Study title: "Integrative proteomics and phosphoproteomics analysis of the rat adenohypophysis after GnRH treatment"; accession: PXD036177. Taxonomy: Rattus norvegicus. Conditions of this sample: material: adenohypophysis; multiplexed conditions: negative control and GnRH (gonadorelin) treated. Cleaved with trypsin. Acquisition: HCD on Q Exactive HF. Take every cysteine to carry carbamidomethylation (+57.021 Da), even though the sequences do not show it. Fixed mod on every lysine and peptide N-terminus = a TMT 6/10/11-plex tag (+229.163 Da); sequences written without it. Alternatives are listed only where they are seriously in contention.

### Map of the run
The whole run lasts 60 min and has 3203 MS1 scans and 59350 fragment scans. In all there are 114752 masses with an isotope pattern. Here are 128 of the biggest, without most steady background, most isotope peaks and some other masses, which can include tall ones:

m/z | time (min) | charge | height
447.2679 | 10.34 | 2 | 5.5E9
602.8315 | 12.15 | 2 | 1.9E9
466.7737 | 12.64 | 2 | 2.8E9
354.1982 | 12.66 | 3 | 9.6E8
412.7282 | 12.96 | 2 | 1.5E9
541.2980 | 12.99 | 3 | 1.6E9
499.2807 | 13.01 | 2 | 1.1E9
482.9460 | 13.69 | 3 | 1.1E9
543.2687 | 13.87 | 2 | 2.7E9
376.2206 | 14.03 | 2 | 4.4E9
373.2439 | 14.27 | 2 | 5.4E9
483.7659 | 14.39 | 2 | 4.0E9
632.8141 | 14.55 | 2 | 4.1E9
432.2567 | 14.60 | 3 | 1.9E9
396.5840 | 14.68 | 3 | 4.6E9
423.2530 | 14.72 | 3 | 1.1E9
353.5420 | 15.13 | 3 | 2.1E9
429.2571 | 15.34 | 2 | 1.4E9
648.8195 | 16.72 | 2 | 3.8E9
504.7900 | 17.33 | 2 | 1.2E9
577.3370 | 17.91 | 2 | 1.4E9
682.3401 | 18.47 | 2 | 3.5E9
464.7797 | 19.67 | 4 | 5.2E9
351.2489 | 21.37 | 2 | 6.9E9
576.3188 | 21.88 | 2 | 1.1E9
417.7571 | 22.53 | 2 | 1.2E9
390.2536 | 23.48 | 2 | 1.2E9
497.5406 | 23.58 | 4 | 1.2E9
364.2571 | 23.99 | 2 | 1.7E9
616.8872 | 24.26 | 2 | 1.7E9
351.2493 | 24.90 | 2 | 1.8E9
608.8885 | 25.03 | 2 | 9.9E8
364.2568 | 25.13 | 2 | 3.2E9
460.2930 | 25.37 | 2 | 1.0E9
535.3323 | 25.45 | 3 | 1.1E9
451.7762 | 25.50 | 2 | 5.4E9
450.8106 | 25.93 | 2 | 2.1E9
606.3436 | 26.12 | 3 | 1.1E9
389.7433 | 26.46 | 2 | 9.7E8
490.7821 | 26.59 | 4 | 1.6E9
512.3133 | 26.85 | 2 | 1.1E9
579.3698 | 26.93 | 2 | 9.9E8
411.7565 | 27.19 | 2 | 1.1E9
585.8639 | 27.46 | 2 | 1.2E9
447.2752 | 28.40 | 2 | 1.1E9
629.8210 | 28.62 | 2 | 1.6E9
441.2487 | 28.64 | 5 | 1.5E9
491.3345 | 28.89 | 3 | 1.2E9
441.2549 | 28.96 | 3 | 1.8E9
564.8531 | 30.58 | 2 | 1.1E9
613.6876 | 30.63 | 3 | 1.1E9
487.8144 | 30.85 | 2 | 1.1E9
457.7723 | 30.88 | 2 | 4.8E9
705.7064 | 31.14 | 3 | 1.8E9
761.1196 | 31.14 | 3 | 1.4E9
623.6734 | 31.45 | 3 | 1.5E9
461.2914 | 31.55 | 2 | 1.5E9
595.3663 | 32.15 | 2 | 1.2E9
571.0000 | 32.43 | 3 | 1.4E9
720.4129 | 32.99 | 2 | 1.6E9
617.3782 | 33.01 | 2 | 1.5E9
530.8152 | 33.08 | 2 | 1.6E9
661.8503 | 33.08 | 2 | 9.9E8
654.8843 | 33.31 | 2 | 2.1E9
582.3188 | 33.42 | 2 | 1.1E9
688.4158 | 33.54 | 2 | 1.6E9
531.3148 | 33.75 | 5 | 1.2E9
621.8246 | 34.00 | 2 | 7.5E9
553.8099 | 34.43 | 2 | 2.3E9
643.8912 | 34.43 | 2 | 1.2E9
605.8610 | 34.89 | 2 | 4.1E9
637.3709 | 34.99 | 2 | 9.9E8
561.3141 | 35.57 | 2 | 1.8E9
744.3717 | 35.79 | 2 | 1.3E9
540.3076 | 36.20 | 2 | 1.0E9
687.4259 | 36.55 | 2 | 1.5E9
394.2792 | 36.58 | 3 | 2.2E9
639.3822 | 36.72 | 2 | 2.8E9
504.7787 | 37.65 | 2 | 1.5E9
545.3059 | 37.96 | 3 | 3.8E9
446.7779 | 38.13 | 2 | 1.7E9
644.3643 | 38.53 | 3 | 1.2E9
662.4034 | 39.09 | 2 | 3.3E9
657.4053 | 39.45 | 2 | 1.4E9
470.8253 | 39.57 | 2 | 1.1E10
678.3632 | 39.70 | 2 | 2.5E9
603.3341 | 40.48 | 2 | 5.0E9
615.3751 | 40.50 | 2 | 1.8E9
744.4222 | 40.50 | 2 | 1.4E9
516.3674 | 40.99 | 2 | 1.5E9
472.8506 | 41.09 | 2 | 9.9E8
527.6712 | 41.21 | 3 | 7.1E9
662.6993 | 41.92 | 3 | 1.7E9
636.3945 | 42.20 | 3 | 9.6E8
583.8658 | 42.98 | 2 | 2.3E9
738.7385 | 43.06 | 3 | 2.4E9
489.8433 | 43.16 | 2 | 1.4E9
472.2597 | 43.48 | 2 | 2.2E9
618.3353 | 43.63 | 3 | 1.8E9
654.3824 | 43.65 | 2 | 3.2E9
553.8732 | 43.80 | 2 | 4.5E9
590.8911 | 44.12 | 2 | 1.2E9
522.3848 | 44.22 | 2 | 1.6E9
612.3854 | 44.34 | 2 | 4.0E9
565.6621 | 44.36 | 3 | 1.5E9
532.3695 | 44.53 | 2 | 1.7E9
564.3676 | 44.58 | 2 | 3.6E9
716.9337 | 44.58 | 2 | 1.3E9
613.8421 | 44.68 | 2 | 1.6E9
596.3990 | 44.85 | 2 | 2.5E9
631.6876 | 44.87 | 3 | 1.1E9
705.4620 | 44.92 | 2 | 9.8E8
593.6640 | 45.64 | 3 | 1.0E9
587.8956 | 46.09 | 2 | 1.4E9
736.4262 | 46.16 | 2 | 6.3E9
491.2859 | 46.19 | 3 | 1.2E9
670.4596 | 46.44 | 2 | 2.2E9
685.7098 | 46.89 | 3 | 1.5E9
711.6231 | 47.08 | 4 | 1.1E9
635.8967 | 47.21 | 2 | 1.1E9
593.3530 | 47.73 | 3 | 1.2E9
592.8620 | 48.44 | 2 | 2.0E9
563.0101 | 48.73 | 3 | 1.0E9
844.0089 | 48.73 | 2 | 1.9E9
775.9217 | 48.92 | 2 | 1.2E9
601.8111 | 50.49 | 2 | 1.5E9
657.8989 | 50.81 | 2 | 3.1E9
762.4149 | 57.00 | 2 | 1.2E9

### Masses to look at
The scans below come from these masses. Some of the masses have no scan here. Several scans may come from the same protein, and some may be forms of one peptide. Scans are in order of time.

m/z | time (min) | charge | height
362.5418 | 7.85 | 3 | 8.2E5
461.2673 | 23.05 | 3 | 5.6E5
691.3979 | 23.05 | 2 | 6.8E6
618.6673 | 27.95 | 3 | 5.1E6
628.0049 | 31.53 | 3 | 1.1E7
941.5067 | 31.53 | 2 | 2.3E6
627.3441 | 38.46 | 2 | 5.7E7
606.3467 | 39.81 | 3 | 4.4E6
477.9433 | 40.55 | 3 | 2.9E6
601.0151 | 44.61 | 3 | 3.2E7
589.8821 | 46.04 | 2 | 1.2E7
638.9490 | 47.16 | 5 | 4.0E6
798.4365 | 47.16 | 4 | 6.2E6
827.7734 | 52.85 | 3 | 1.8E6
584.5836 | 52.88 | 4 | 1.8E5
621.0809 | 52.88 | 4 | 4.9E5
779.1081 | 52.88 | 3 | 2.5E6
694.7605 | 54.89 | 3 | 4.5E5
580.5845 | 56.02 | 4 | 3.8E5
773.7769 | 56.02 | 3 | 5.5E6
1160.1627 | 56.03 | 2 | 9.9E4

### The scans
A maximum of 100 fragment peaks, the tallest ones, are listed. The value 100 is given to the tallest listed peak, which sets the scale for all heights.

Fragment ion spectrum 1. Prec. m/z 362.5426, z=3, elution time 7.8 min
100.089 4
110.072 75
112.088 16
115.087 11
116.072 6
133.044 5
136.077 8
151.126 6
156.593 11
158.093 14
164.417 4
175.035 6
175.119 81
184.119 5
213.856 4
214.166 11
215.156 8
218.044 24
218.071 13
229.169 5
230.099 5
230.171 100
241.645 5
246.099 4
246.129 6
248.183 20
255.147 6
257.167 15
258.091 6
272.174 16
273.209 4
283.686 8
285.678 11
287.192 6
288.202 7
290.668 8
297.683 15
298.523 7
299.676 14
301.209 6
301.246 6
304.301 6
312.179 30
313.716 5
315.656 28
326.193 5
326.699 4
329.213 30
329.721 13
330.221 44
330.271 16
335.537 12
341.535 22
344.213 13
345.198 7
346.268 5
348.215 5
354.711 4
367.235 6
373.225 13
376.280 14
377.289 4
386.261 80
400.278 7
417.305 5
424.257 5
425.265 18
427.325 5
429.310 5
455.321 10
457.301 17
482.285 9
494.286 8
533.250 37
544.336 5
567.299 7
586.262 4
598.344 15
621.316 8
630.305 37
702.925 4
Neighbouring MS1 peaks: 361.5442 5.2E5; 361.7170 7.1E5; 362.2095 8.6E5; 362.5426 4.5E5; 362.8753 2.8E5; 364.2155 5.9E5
Peaks accounted for: none
Peptide call: no confident match

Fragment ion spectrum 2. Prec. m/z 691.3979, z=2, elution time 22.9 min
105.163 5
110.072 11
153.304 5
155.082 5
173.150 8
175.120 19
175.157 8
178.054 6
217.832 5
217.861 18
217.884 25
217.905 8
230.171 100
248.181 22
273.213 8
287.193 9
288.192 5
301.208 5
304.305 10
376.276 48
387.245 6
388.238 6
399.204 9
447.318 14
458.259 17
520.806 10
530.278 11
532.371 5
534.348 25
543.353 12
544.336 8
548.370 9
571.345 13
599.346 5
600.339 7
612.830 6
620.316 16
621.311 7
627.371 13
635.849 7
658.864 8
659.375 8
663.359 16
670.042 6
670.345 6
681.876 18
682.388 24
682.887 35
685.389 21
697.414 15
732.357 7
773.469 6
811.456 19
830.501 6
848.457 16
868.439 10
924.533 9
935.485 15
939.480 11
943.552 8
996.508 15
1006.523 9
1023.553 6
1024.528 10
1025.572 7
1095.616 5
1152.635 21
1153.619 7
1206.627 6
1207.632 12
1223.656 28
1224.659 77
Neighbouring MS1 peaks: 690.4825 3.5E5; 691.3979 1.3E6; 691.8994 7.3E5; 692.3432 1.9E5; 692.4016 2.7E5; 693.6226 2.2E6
Peaks accounted for: 376.276 -> y1 +K | 447.318 -> y2 +A | 534.348 -> y3 +S | 697.414 -> y4 +Y | 811.456 -> y5 +N | 924.533 -> y6 +L | 1095.616 -> y8 +GN | 287.193 -> b1 +G | 458.259 -> b3 +GN | 571.345 -> b4 +L | 685.389 -> b5 +N | 848.457 -> b6 +Y | 935.485 -> b7 +S | 1006.523 -> b8 +A | 543.353 -> a4 | 682.388 -> p-H2O^2+ | 682.887 -> p-NH3^2+ | 399.204 -> int. GNLN | 230.171 -> cleaved tag
Peptide call: GGNLNYSAK, probability 99%

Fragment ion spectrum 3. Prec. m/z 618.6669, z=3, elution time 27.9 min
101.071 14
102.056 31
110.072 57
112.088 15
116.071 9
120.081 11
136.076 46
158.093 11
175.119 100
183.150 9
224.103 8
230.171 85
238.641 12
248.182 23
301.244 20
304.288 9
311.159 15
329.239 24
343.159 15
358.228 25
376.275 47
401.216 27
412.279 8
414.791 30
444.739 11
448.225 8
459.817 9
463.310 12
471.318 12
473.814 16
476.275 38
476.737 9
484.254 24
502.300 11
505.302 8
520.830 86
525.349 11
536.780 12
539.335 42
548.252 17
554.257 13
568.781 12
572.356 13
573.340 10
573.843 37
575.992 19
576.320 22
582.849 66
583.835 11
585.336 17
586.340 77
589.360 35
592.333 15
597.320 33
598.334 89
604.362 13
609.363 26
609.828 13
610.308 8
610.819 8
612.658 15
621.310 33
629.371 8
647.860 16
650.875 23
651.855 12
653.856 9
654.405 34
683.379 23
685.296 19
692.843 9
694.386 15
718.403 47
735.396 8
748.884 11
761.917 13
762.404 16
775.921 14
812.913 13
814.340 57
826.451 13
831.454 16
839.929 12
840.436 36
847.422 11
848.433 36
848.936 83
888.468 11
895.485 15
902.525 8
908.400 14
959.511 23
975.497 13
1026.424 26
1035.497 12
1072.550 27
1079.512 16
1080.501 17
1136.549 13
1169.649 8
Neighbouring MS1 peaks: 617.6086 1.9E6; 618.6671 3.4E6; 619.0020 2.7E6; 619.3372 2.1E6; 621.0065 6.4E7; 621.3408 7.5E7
Peaks accounted for: 175.119 -> y1 +R | 554.257 -> y4 +SYE | 814.340 -> y6 +ME | 1026.424 -> y8 +PD | 748.884 -> y10^2+ +IK | 358.228 -> b1 +Q | 471.318 -> b2 +I | 414.791 -> b3^2+ +K | 463.310 -> b4^2+ +P | 520.830 -> b5^2+ +D | 586.340 -> b6^2+ +M | 650.875 -> b7^2+ +E | 694.386 -> b8^2+ +S | 775.921 -> b9^2+ +Y | 840.436 -> b10^2+ +E | 158.093 -> y1-NH3 | 612.658 -> p-H2O^3+ | 101.071 -> Q immonium | 102.056 -> E immonium | 112.088 -> R-NH3 immonium | 136.076 -> Y immonium | 230.171 -> cleaved tag
Peptide call: QIKPDMESYER, probability 99%

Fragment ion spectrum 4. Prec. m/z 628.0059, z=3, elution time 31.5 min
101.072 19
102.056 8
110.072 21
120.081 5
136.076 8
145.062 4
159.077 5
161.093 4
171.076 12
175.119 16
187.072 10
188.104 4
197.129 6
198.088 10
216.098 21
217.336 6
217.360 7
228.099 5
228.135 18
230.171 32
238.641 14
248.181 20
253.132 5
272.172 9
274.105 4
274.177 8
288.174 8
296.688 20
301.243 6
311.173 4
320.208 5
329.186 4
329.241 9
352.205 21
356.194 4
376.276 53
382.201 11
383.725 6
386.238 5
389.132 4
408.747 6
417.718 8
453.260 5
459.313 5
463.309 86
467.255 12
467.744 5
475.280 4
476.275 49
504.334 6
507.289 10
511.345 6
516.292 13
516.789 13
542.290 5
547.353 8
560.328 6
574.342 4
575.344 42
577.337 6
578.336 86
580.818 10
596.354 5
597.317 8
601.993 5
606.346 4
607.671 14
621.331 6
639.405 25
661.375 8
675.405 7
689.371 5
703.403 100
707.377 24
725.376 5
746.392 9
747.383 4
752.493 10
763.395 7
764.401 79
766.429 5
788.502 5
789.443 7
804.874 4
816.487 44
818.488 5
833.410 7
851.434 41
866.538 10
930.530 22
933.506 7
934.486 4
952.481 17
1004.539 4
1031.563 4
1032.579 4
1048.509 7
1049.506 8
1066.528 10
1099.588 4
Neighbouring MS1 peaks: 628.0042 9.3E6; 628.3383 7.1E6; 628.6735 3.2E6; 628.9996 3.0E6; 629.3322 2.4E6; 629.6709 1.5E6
Peaks accounted for: 376.276 -> y1 +K | 463.309 -> y2 +S | 578.336 -> y3 +D | 707.377 -> y4 +E | 764.401 -> y5 +G | 851.434 -> y6 +S | 952.481 -> y7 +T | 1066.528 -> y8 +N | 329.241 -> b1 +V | 476.275 -> b2 +M(ox) | 575.344 -> b3 +V | 703.403 -> b4 +Q | 816.487 -> b5 +I | 930.530 -> b6 +N | 560.328 -> y3-H2O | 689.371 -> y4-H2O | 746.392 -> y5-H2O | 1048.509 -> y8-H2O | 1049.506 -> y8-NH3 | 511.345 -> b3-CH4SO | 639.405 -> b4-CH4SO | 752.493 -> b5-CH4SO | 301.243 -> a1 | 547.353 -> a3 | 675.405 -> a4 | 145.062 -> int. SG | 159.077 -> int. GE-CO | 187.072 -> int. GE | 188.104 -> int. NT-CO | 198.088 -> int. NT-H2O | 216.098 -> int. NT | 228.135 -> int. VQ | 274.105 -> int. SGE | 311.173 -> int. INT-H2O | 329.186 -> int. INT | 356.194 -> int. QIN | 389.132 -> int. SGED | 101.072 -> Q immonium | 102.056 -> E immonium | 230.171 -> cleaved tag
Peptide call: VM(ox)VQINTSGEDSK, probability 99%

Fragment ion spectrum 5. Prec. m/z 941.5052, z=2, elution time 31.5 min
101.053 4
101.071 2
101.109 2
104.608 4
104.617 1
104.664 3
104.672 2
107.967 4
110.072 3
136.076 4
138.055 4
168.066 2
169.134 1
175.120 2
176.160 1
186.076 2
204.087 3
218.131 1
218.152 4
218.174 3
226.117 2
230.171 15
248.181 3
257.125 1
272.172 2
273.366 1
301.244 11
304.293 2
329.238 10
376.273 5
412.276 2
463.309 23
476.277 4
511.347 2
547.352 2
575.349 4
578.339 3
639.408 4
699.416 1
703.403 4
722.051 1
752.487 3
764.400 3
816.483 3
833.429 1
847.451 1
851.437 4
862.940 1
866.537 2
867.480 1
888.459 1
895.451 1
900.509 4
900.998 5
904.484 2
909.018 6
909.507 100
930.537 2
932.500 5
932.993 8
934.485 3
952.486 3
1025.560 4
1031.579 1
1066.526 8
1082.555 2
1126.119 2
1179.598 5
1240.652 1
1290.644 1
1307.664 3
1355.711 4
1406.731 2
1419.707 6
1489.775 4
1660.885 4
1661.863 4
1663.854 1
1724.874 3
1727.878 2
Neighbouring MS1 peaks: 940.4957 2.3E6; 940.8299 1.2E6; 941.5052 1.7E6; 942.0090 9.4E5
The same neutral mass as scan 4, in a different charge state and at about the same time. Shared peaks include scan 4's b6, y1, y2, y3, y5, y6, y7 and y8.
Peaks accounted for: 376.273 -> y1 +K | 463.309 -> y2 +S | 578.339 -> y3 +D | 764.400 -> y5 +GE | 851.437 -> y6 +S | 952.486 -> y7 +T | 1066.526 -> y8 +N | 1179.598 -> y9 +I | 1307.664 -> y10 +Q | 1406.731 -> y11 +V | 329.238 -> b1 +V | 476.277 -> b2 +M(ox) | 575.349 -> b3 +V | 703.403 -> b4 +Q | 816.483 -> b5 +I | 930.537 -> b6 +N | 1031.579 -> b7 +T | 1419.707 -> b11 | 833.429 -> y6-H2O | 934.485 -> y7-H2O | 1290.644 -> y10-NH3 | 1489.775 -> y12-CH4SO | 412.276 -> b2-CH4SO | 511.347 -> b3-CH4SO | 639.408 -> b4-CH4SO | 752.487 -> b5-CH4SO | 866.537 -> b6-CH4SO | 1355.711 -> b11-CH4SO | 301.244 -> a1 | 547.352 -> a3 | 909.507 -> p-CH4SO^2+ | 932.500 -> p-H2O^2+ | 932.993 -> p-NH3^2+ | 101.071 -> Q immonium | 230.171 -> cleaved tag
Peptide call: VM(ox)VQINTSGEDSK, probability 99%

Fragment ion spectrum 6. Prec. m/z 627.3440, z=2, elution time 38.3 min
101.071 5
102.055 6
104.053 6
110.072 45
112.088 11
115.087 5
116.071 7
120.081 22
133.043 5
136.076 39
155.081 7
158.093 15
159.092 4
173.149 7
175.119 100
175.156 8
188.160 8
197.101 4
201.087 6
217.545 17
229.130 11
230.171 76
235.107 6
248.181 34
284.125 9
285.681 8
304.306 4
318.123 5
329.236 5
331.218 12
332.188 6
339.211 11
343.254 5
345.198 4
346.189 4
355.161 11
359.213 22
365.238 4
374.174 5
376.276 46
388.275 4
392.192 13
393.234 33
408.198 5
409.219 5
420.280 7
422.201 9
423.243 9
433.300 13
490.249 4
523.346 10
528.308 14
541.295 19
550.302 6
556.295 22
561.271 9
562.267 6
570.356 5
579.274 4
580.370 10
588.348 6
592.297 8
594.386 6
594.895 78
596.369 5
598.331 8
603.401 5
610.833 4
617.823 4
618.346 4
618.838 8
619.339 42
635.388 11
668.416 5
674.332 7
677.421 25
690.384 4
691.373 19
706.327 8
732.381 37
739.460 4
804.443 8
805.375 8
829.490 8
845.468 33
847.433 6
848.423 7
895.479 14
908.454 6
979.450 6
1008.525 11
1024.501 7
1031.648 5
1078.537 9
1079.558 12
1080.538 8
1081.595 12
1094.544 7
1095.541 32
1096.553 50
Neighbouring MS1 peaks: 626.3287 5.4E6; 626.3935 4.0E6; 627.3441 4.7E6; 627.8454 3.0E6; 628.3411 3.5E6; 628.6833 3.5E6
Peaks accounted for: 175.119 -> y1 +R | 409.219 -> y3 +YA | 635.388 -> y5 +LI | 895.479 -> y7 +ME | 359.213 -> b1 +E | 490.249 -> b2 +M | 732.381 -> b4 +EL | 845.468 -> b5 +I | 1008.525 -> b6 +Y | 1079.558 -> b7 +A | 158.093 -> y1-NH3 | 229.130 -> y2-NH3 | 392.192 -> y3-NH3 | 331.218 -> a1 | 374.174 -> int. MEL | 102.055 -> E immonium | 104.053 -> M immonium | 112.088 -> R-NH3 immonium | 136.076 -> Y immonium | 230.171 -> cleaved tag
Peptide call: EMELIYAR, probability 99%

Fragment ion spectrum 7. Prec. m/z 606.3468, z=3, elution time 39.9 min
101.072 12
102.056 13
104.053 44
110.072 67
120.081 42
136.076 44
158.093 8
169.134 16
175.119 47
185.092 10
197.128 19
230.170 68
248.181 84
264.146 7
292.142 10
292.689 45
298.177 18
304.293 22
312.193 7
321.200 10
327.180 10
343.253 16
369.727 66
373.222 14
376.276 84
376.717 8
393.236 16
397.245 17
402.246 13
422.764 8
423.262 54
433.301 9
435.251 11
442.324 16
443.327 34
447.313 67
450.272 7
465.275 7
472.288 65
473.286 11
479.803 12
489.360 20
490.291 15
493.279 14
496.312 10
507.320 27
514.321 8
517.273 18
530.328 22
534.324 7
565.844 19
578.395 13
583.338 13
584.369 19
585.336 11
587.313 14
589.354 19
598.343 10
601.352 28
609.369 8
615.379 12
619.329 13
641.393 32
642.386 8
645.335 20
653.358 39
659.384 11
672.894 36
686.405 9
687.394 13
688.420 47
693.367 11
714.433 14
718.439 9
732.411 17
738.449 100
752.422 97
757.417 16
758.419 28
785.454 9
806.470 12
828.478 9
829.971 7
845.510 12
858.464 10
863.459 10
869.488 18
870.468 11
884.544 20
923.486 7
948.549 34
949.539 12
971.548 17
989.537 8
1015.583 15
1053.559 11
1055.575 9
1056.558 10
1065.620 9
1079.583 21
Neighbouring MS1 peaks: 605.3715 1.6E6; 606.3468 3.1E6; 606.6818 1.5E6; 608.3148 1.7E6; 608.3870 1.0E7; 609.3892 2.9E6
Peaks accounted for: 376.276 -> y1 +K | 447.313 -> y2 +A | 584.369 -> y3 +H | 292.689 -> y3^2+ | 641.393 -> y4 +G | 321.200 -> y4^2+ | 738.449 -> y5 +P | 369.727 -> y5^2+ | 869.488 -> y6 +M | 435.251 -> y6^2+ | 1065.620 -> y8 +PV | 490.291 -> b2 +M(ox)L | 653.358 -> b3 +Y | 752.422 -> b4 +V | 948.549 -> b6 +PV | 1079.583 -> b7 +M | 589.354 -> b3-CH4SO | 688.420 -> b4-CH4SO | 884.544 -> b6-CH4SO | 1015.583 -> b7-CH4SO | 292.142 -> int. PGH | 104.053 -> M immonium | 110.072 -> H immonium | 136.076 -> Y immonium | 230.170 -> cleaved tag
Peptide call: M(ox)LYVPVMPGHAK, probability 99%
Further peaks fit a co-eluting peptide: NLGSINTELQDVQR, charge 3, m/z 606.00; its peaks: 175.119 -> y1 | 402.246 -> y3 | 514.321 -> b3 | 517.273 -> y4 | 601.352 -> b4 | 645.335 -> y5 | 714.433 -> b5 | 758.419 -> y6 | 828.478 -> b6

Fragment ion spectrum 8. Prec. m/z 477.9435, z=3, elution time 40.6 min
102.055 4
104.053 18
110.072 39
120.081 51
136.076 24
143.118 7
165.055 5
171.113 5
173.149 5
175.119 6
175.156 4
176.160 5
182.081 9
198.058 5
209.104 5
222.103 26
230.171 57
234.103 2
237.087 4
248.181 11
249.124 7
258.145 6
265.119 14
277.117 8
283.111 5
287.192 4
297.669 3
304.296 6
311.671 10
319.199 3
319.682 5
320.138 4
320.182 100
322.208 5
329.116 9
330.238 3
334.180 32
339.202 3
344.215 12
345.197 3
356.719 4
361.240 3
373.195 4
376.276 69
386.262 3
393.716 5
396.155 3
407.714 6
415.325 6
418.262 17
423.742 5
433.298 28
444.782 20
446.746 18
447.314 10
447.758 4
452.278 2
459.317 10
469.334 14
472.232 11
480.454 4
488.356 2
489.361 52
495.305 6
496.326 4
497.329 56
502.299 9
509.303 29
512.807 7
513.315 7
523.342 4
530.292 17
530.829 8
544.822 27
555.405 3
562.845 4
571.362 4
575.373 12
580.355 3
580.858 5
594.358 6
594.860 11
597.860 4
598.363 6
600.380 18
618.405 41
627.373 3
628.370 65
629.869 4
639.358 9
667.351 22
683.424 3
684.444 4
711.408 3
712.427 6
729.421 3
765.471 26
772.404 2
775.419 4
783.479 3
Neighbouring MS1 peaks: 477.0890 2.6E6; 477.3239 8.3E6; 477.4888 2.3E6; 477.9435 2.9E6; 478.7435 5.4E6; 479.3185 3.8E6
Peaks accounted for: 376.276 -> y1 +K | 489.361 -> y2 +L | 618.405 -> y3 +E | 765.471 -> y4 +F | 344.215 -> b1 +N | 530.292 -> b2 +W | 667.351 -> b3 +H | 334.180 -> b3^2+ | 407.714 -> b4^2+ +F | 472.232 -> b5^2+ +E | 502.299 -> a2 | 639.358 -> a3 | 102.055 -> E immonium | 110.072 -> H immonium | 120.081 -> F immonium | 230.171 -> cleaved tag
Peptide call: NWHFELK, probability 98%

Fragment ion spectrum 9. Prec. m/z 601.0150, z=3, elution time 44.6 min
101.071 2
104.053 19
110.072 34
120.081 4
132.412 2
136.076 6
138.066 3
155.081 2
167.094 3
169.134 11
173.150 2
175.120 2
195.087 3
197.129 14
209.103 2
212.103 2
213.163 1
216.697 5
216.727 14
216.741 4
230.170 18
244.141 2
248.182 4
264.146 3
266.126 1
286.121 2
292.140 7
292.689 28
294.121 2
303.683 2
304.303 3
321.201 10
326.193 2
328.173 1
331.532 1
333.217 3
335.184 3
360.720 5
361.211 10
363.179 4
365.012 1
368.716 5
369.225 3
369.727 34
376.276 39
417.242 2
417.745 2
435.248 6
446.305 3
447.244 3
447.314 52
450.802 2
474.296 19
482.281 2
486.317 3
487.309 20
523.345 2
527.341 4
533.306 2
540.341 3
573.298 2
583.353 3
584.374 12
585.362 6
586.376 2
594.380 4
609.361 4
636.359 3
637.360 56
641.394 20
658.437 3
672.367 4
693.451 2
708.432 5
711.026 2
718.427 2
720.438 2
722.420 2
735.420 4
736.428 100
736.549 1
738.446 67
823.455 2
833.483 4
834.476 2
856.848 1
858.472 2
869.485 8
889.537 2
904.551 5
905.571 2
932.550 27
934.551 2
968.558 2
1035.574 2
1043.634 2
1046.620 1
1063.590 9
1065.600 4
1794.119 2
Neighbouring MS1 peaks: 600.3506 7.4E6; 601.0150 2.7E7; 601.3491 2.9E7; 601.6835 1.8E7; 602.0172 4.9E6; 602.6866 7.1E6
Relative to scan 7, this peptide measures about 16.00 Da lighter. The peaks in common include scan 7's y3^2+, y4, y4^2+, y5, y5^2+, y6, y6^2+ and y8. Moved by the same mass: scan 7's b2 to 474.296, b3 to 637.360, b4 to 736.428, b6 to 932.550, b7 to 1063.590.
Peaks accounted for: 376.276 -> y1 +K | 447.314 -> y2 +A | 584.374 -> y3 +H | 292.689 -> y3^2+ | 641.394 -> y4 +G | 321.201 -> y4^2+ | 738.446 -> y5 +P | 369.727 -> y5^2+ | 869.485 -> y6 +M | 435.248 -> y6^2+ | 968.558 -> y7 +V | 1065.600 -> y8 +P | 533.306 -> y8^2+ | 361.211 -> b1 +M | 474.296 -> b2 +L | 637.360 -> b3 +Y | 736.428 -> b4 +V | 833.483 -> b5 +P | 932.550 -> b6 +V | 1063.590 -> b7 +M | 333.217 -> a1 | 446.305 -> a2 | 609.361 -> a3 | 708.432 -> a4 | 904.551 -> a6 | 155.081 -> int. PG | 167.094 -> int. GH-CO | 169.134 -> int. VP-CO | 195.087 -> int. GH | 197.129 -> int. VP | 209.103 -> int. HA | 266.126 -> int. GHA | 286.121 -> int. MPG | 292.140 -> int. PGH | 363.179 -> int. PGHA | 104.053 -> M immonium | 110.072 -> H immonium | 136.076 -> Y immonium | 230.170 -> cleaved tag
Peptide call: MLYVPVMPGHAK, probability 99%

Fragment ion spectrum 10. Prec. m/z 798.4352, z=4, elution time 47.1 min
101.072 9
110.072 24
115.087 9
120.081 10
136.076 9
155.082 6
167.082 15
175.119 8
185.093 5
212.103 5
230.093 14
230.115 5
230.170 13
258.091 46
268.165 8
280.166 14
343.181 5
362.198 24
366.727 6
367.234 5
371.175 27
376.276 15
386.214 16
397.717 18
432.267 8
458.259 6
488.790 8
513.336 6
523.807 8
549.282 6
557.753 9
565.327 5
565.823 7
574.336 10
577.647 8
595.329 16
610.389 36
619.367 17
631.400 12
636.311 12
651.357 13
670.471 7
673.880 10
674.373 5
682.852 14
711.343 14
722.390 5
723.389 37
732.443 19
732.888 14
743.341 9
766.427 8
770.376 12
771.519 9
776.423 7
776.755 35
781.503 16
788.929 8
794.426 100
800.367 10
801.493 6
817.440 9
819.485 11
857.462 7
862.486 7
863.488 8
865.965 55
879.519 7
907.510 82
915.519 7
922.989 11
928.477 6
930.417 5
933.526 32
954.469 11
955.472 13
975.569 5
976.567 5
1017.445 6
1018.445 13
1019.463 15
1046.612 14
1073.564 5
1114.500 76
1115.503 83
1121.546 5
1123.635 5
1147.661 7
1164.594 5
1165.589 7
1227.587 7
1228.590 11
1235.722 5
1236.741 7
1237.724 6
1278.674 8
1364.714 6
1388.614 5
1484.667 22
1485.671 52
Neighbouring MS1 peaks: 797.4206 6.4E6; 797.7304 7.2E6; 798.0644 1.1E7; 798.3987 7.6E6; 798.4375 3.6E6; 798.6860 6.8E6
Peaks accounted for: 376.276 -> y1 +K | 513.336 -> y2 +H | 610.389 -> y3 +P | 682.852 -> y9^2+ | 788.929 -> y11^2+ +IV | 817.440 -> y12^2+ +G | 865.965 -> y13^2+ +P | 577.647 -> y13^3+ | 922.989 -> y14^2+ +N | 619.367 -> b3 +EIF | 819.485 -> b5 +IS | 933.526 -> b6 +N | 1046.612 -> b7 +I | 1147.661 -> b8 +T | 915.519 -> b6-H2O | 268.165 -> int. PGI | 367.234 -> int. PGIV | 101.072 -> Q immonium | 110.072 -> H immonium | 120.081 -> F immonium | 230.170 -> cleaved tag
Peptide call: EIFISNITQANPGIVTCLENHPHK, probability 99%
Further peaks fit a co-eluting peptide: TTYQALPCLPSMYSYPNR, charge 3, m/z 797.73; its peaks: 175.119 -> y1 | 386.214 -> y3 | 432.267 -> b2 | 549.282 -> y4 | 595.329 -> b3 | 636.311 -> y5 | 723.389 -> b4 | 794.426 -> b5 | 907.510 -> b6 | 930.417 -> y7 | 1017.445 -> y8 | 1114.500 -> y9 | 1164.594 -> b8 | 1227.587 -> y10 | 1484.667 -> y12

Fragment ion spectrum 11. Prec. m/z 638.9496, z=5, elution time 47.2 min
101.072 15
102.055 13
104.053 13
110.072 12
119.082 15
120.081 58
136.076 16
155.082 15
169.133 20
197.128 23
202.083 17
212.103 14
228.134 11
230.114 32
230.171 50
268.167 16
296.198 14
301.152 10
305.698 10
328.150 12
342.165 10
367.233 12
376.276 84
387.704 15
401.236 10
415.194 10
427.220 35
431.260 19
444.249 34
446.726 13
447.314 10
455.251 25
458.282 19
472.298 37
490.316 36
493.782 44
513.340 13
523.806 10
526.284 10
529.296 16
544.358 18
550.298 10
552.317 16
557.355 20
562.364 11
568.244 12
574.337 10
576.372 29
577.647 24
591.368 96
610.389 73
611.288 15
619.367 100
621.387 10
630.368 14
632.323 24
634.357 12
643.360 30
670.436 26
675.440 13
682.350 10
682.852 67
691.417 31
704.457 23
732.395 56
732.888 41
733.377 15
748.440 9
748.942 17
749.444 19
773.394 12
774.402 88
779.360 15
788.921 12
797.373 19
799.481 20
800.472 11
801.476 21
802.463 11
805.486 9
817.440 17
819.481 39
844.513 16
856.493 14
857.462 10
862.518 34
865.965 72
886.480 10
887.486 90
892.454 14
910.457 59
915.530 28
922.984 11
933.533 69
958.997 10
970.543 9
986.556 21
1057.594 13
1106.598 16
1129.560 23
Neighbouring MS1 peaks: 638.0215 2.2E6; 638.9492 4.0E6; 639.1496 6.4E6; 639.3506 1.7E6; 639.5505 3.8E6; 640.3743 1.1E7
The same neutral mass as scan 10, in a different charge state and at about the same time. The peaks in common include scan 10's y2, y3, y9^2+, y11^2+, y12^2+, y13^2+, y13^3+ and y14^2+.
Peaks accounted for: 376.276 -> y1 +K | 513.340 -> y2 +H | 610.389 -> y3 +P | 305.698 -> y3^2+ | 552.317 -> y7^2+ | 632.323 -> y8^2+ +C | 682.852 -> y9^2+ +T | 732.395 -> y10^2+ +V | 788.921 -> y11^2+ +I | 526.284 -> y11^3+ | 817.440 -> y12^2+ +G | 865.965 -> y13^2+ +P | 577.647 -> y13^3+ | 922.984 -> y14^2+ +N | 472.298 -> b2 +EI | 619.367 -> b3 +F | 819.481 -> b5 +IS | 933.533 -> b6 +N | 857.462 -> y13-NH3^2+ | 801.476 -> b5-H2O | 591.368 -> a3 | 268.167 -> int. PGI | 301.152 -> int. TQA | 367.233 -> int. PGIV | 415.194 -> int. TQAN | 101.072 -> Q immonium | 102.055 -> E immonium | 110.072 -> H immonium | 120.081 -> F immonium | 230.171 -> cleaved tag
Peptide call: EIFISNITQANPGIVTCLENHPHK, probability 99%

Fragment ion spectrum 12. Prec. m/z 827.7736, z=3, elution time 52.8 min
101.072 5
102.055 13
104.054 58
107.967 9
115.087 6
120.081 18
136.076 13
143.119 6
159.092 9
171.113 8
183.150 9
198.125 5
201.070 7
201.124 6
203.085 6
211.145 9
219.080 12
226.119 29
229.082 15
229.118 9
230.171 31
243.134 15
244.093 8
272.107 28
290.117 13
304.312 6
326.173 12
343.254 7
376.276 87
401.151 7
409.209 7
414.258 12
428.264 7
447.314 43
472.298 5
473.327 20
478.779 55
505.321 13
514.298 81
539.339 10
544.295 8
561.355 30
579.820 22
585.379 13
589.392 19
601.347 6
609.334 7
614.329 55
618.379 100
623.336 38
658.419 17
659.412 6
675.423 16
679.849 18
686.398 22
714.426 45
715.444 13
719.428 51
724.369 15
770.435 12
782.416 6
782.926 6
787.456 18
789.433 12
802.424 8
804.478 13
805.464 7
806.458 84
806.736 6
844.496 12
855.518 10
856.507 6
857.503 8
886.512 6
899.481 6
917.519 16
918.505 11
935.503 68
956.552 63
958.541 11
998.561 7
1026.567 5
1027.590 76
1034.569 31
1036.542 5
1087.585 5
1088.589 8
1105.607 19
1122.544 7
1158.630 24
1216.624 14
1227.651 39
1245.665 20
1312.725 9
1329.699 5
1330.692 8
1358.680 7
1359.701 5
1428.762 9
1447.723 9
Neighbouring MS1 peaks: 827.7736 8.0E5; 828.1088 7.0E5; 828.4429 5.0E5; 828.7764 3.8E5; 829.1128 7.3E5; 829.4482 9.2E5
Peaks accounted for: 376.276 -> y1 +K | 447.314 -> y2 +A | 561.355 -> y3 +N | 618.379 -> y4 +G | 719.428 -> y5 +T | 806.458 -> y6 +S | 935.503 -> y7 +E | 1034.569 -> y8 +V | 1105.607 -> y9 +A | 472.298 -> b2 +EL | 585.379 -> b3 +L | 714.426 -> b4 +E | 956.552 -> b6 +LE | 1027.590 -> b7 +A | 1158.630 -> b8 +M | 1245.665 -> b9 +S | 601.347 -> y4-NH3 | 789.433 -> y6-NH3 | 1088.589 -> y9-NH3 | 1227.651 -> b9-H2O | 143.119 -> int. AV-CO | 171.113 -> int. AV | 201.070 -> int. MS-H2O | 201.124 -> int. VE-CO | 203.085 -> int. AM | 219.080 -> int. MS | 229.118 -> int. VE | 243.134 -> int. LE | 272.107 -> int. AMS-H2O | 290.117 -> int. AMS | 102.055 -> E immonium | 104.054 -> M immonium | 230.171 -> cleaved tag
Peptide call: ELLELEAMSMAVESTGNAK, probability 98%

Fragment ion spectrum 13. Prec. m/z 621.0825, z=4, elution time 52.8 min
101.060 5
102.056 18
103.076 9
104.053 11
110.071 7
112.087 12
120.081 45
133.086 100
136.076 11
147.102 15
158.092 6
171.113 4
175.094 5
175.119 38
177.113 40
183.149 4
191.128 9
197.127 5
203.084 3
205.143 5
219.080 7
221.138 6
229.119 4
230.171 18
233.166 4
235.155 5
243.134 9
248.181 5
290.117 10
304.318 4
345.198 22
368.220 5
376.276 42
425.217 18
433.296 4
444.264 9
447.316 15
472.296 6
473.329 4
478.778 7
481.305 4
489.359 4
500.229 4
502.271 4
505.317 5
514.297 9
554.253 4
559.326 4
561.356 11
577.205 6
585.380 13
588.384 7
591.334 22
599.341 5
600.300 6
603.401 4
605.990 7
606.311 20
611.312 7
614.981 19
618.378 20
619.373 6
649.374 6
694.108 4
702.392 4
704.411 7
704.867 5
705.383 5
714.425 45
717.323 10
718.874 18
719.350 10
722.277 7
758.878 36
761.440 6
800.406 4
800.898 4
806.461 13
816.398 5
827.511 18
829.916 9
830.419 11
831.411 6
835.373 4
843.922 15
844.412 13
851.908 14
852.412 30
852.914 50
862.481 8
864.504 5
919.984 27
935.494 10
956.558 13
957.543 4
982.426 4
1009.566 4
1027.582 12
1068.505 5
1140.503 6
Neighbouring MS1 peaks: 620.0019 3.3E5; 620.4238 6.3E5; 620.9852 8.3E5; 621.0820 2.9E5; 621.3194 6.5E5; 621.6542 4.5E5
Same neutral mass as scan 12, at another charge and at about the same time. Recurring here: scan 12's b6, b7, y1, y2, y3, y4, y6 and y7.
Peaks accounted for: 376.276 -> y1 +K | 447.316 -> y2 +A | 561.356 -> y3 +N | 618.378 -> y4 +G | 806.461 -> y6 +ST | 935.494 -> y7 +E | 472.296 -> b2 +EL | 585.380 -> b3 +L | 714.425 -> b4 +E | 827.511 -> b5 +L | 956.558 -> b6 +E | 1027.582 -> b7 +A | 702.392 -> y5-NH3 | 719.350 -> y12-NH3^2+ | 1009.566 -> b7-H2O | 290.117 -> int. AMS | 102.056 -> E immonium | 104.053 -> M immonium | 230.171 -> cleaved tag
Peptide call: ELLELEAMSMAVESTGNAK, probability 99%

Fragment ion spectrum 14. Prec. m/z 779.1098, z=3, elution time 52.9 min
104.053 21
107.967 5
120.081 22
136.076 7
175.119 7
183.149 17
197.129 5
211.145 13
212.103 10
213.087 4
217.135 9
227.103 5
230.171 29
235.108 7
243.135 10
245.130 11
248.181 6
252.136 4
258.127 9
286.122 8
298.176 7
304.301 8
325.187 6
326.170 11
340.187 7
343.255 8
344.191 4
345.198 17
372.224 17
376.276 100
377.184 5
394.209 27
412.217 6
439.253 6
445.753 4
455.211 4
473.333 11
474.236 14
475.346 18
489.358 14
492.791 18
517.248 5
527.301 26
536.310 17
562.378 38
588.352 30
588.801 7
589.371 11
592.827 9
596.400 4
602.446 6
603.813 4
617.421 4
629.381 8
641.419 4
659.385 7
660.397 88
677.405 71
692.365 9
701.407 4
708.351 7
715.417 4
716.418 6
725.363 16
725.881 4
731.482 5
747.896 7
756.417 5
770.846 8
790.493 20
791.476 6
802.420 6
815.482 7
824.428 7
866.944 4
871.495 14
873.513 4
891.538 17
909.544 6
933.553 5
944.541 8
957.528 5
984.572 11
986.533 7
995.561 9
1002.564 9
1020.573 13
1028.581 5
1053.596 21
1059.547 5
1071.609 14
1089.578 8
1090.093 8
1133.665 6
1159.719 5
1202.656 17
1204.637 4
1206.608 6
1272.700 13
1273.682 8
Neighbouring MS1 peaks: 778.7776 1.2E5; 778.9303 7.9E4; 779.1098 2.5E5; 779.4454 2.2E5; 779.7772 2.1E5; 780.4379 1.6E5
Peaks accounted for: 376.276 -> y1 +K | 475.346 -> y2 +V | 562.378 -> y3 +S | 677.405 -> y4 +D | 790.493 -> y5 +I | 891.538 -> y6 +T | 1020.573 -> y7 +E | 1133.665 -> y8 +L | 343.255 -> b1 +L | 660.397 -> b4 +M(ox)AV | 871.495 -> b6 +PN | 984.572 -> b7 +L | 1071.609 -> b8 +S | 1202.656 -> b9 +M | 1002.564 -> y7-H2O | 596.400 -> b4-CH4SO | 1053.596 -> b8-H2O | 197.129 -> int. VP | 212.103 -> int. PN | 243.135 -> int. LE | 325.187 -> int. PNL | 412.217 -> int. PNLS | 104.053 -> M immonium | 230.171 -> cleaved tag
Peptide call: LM(ox)AVPNLSMLETIDSVK, probability 99%

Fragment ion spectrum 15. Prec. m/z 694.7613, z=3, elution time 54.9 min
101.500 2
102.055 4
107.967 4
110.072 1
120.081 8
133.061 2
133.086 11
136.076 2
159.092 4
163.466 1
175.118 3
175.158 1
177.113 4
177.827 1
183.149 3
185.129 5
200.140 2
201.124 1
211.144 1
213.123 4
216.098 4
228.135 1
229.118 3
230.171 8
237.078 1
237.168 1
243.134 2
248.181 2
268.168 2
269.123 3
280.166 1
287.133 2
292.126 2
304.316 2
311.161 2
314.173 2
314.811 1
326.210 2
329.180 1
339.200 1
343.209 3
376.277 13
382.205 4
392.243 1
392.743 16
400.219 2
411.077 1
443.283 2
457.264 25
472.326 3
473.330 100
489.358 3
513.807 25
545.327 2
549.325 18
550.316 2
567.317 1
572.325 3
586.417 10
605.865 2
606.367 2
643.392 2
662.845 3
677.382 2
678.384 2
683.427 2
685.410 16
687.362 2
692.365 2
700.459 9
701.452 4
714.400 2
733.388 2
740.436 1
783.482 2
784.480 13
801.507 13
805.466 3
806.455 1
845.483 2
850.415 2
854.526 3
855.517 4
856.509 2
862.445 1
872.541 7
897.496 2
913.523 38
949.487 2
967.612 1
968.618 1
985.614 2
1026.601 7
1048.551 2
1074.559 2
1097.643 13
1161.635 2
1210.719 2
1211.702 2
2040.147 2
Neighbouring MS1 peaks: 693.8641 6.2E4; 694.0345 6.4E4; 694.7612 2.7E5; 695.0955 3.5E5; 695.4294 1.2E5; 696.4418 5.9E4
Peaks accounted for: 376.277 -> y1 +K | 473.330 -> y2 +P | 237.168 -> y2^2+ | 586.417 -> y3 +I | 700.459 -> y4 +N | 801.507 -> y5 +T | 872.541 -> y6 +A | 572.325 -> b3 +EVN | 685.410 -> b4 +L | 784.480 -> b5 +V | 913.523 -> b6 +E | 1026.601 -> b7 +L | 1097.643 -> b8 +A | 1210.719 -> b9 +L | 683.427 -> y4-NH3 | 392.743 -> y5-NH3^2+ | 854.526 -> y6-H2O | 855.517 -> y6-NH3 | 967.612 -> y7-H2O | 183.149 -> int. IP-CO | 185.129 -> int. LA | 200.140 -> int. NL-CO | 201.124 -> int. VE-CO | 211.144 -> int. IP | 216.098 -> int. TN | 228.135 -> int. NL | 229.118 -> int. VE | 243.134 -> int. EL | 269.123 -> int. ATN-H2O | 287.133 -> int. ATN | 314.173 -> int. ELA | 329.180 -> int. TNI | 400.219 -> int. LATN | 102.055 -> E immonium | 230.171 -> cleaved tag | 968.618 -> y7-H2O 13C
Peptide call: EVNLVELALATNIPK, probability 99%

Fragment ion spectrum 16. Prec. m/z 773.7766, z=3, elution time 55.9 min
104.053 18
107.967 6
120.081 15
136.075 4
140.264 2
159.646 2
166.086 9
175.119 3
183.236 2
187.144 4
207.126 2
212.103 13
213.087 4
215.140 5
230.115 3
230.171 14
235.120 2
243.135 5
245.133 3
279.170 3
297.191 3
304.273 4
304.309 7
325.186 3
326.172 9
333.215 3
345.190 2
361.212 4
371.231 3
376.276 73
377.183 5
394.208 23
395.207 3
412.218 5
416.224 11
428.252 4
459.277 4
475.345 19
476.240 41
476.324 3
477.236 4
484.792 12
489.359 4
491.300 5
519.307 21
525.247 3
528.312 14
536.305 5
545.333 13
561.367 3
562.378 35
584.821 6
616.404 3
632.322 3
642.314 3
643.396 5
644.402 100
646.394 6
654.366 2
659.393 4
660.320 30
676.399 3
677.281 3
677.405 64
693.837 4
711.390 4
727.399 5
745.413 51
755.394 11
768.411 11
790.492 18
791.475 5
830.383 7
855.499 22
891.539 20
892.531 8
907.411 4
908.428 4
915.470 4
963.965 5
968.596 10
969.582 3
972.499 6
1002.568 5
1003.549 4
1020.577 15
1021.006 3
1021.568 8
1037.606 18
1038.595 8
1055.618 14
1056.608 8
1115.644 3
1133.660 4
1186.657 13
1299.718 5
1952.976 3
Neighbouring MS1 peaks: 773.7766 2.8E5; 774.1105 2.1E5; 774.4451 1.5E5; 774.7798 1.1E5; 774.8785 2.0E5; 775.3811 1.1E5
Relative to scan 14, this peptide measures about 16.00 Da lighter. The peaks in common include that scan's y1, y2, y3, y4, y5, y6, y7 and y8. Shifted by that mass: that scan's b4 to 644.402, b6 to 855.499, b8 to 1055.618, b9 to 1186.657.
Peaks accounted for: 376.276 -> y1 +K | 475.345 -> y2 +V | 562.378 -> y3 +S | 677.405 -> y4 +D | 790.492 -> y5 +I | 891.539 -> y6 +T | 1020.577 -> y7 +E | 1133.660 -> y8 +L | 545.333 -> b3 +LMA | 644.402 -> b4 +V | 855.499 -> b6 +PN | 1055.618 -> b8 +LS | 1186.657 -> b9 +M | 659.393 -> y4-H2O | 1002.568 -> y7-H2O | 1003.549 -> y7-NH3 | 1115.644 -> y8-H2O | 1037.606 -> b8-H2O | 1038.595 -> b8-NH3 | 616.404 -> a4 | 187.144 -> int. TI-CO | 212.103 -> int. PN | 215.140 -> int. TI | 243.135 -> int. LE | 245.133 -> int. ML | 325.186 -> int. PNL | 412.218 -> int. PNLS | 104.053 -> M immonium | 230.171 -> cleaved tag
Peptide call: LMAVPNLSMLETIDSVK, probability 99%

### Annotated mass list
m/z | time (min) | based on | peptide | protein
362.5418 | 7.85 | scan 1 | unknown | -
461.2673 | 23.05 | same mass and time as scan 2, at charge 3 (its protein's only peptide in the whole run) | GGNLNYSAK | Mfsd1 (rests on one peptide)
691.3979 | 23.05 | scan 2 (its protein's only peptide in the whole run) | GGNLNYSAK | Mfsd1 (rests on one peptide)
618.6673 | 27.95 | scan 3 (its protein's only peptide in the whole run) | QIKPDMESYER | Syf2 (rests on one peptide)
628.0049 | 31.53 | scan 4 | VM(ox)VQINTSGEDSK | Plpbp
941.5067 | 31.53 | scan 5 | VM(ox)VQINTSGEDSK | Plpbp
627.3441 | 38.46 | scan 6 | EMELIYAR | Mvp
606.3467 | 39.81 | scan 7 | M(ox)LYVPVMPGHAK | Uba6
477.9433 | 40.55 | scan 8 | NWHFELK | Mvp
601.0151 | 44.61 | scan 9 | MLYVPVMPGHAK | Uba6
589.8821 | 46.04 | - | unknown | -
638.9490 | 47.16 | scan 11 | EIFISNITQANPGIVTCLENHPHK | Uba6
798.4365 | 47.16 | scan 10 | EIFISNITQANPGIVTCLENHPHK | Uba6
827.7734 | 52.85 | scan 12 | ELLELEAMSMAVESTGNAK | Mvp
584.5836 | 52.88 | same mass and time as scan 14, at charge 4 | LM(ox)AVPNLSMLETIDSVK | Plpbp
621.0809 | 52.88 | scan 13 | ELLELEAMSMAVESTGNAK | Mvp
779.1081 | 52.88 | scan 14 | LM(ox)AVPNLSMLETIDSVK | Plpbp
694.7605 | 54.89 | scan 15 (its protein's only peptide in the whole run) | EVNLVELALATNIPK | Taf6l (rests on one peptide)
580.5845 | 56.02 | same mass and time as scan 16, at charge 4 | LMAVPNLSMLETIDSVK | Plpbp
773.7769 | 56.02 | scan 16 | LMAVPNLSMLETIDSVK | Plpbp
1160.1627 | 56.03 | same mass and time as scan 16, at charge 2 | LMAVPNLSMLETIDSVK | Plpbp

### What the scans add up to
- Scans 4, 5, 14 and 16: 2 peptides of Pyridoxal phosphate homeostasis protein (Plpbp, A0ABK0LN13). These scans cover residues 105-121 and 141-153 of its 297 residues.
- Scans 6, 8, 12 and 13: 3 peptides of Major vault protein (Mvp, Q62667). These scans cover residues 544-550, 705-723 and 767-774 of its 861 residues.
- Scans 7, 9, 10 and 11: 2 peptides of Ubiquitin-like modifier activating enzyme 6 (Uba6, A0ABK0LTY5). These scans cover residues 479-502 and 1256-1267 of its 1317 residues.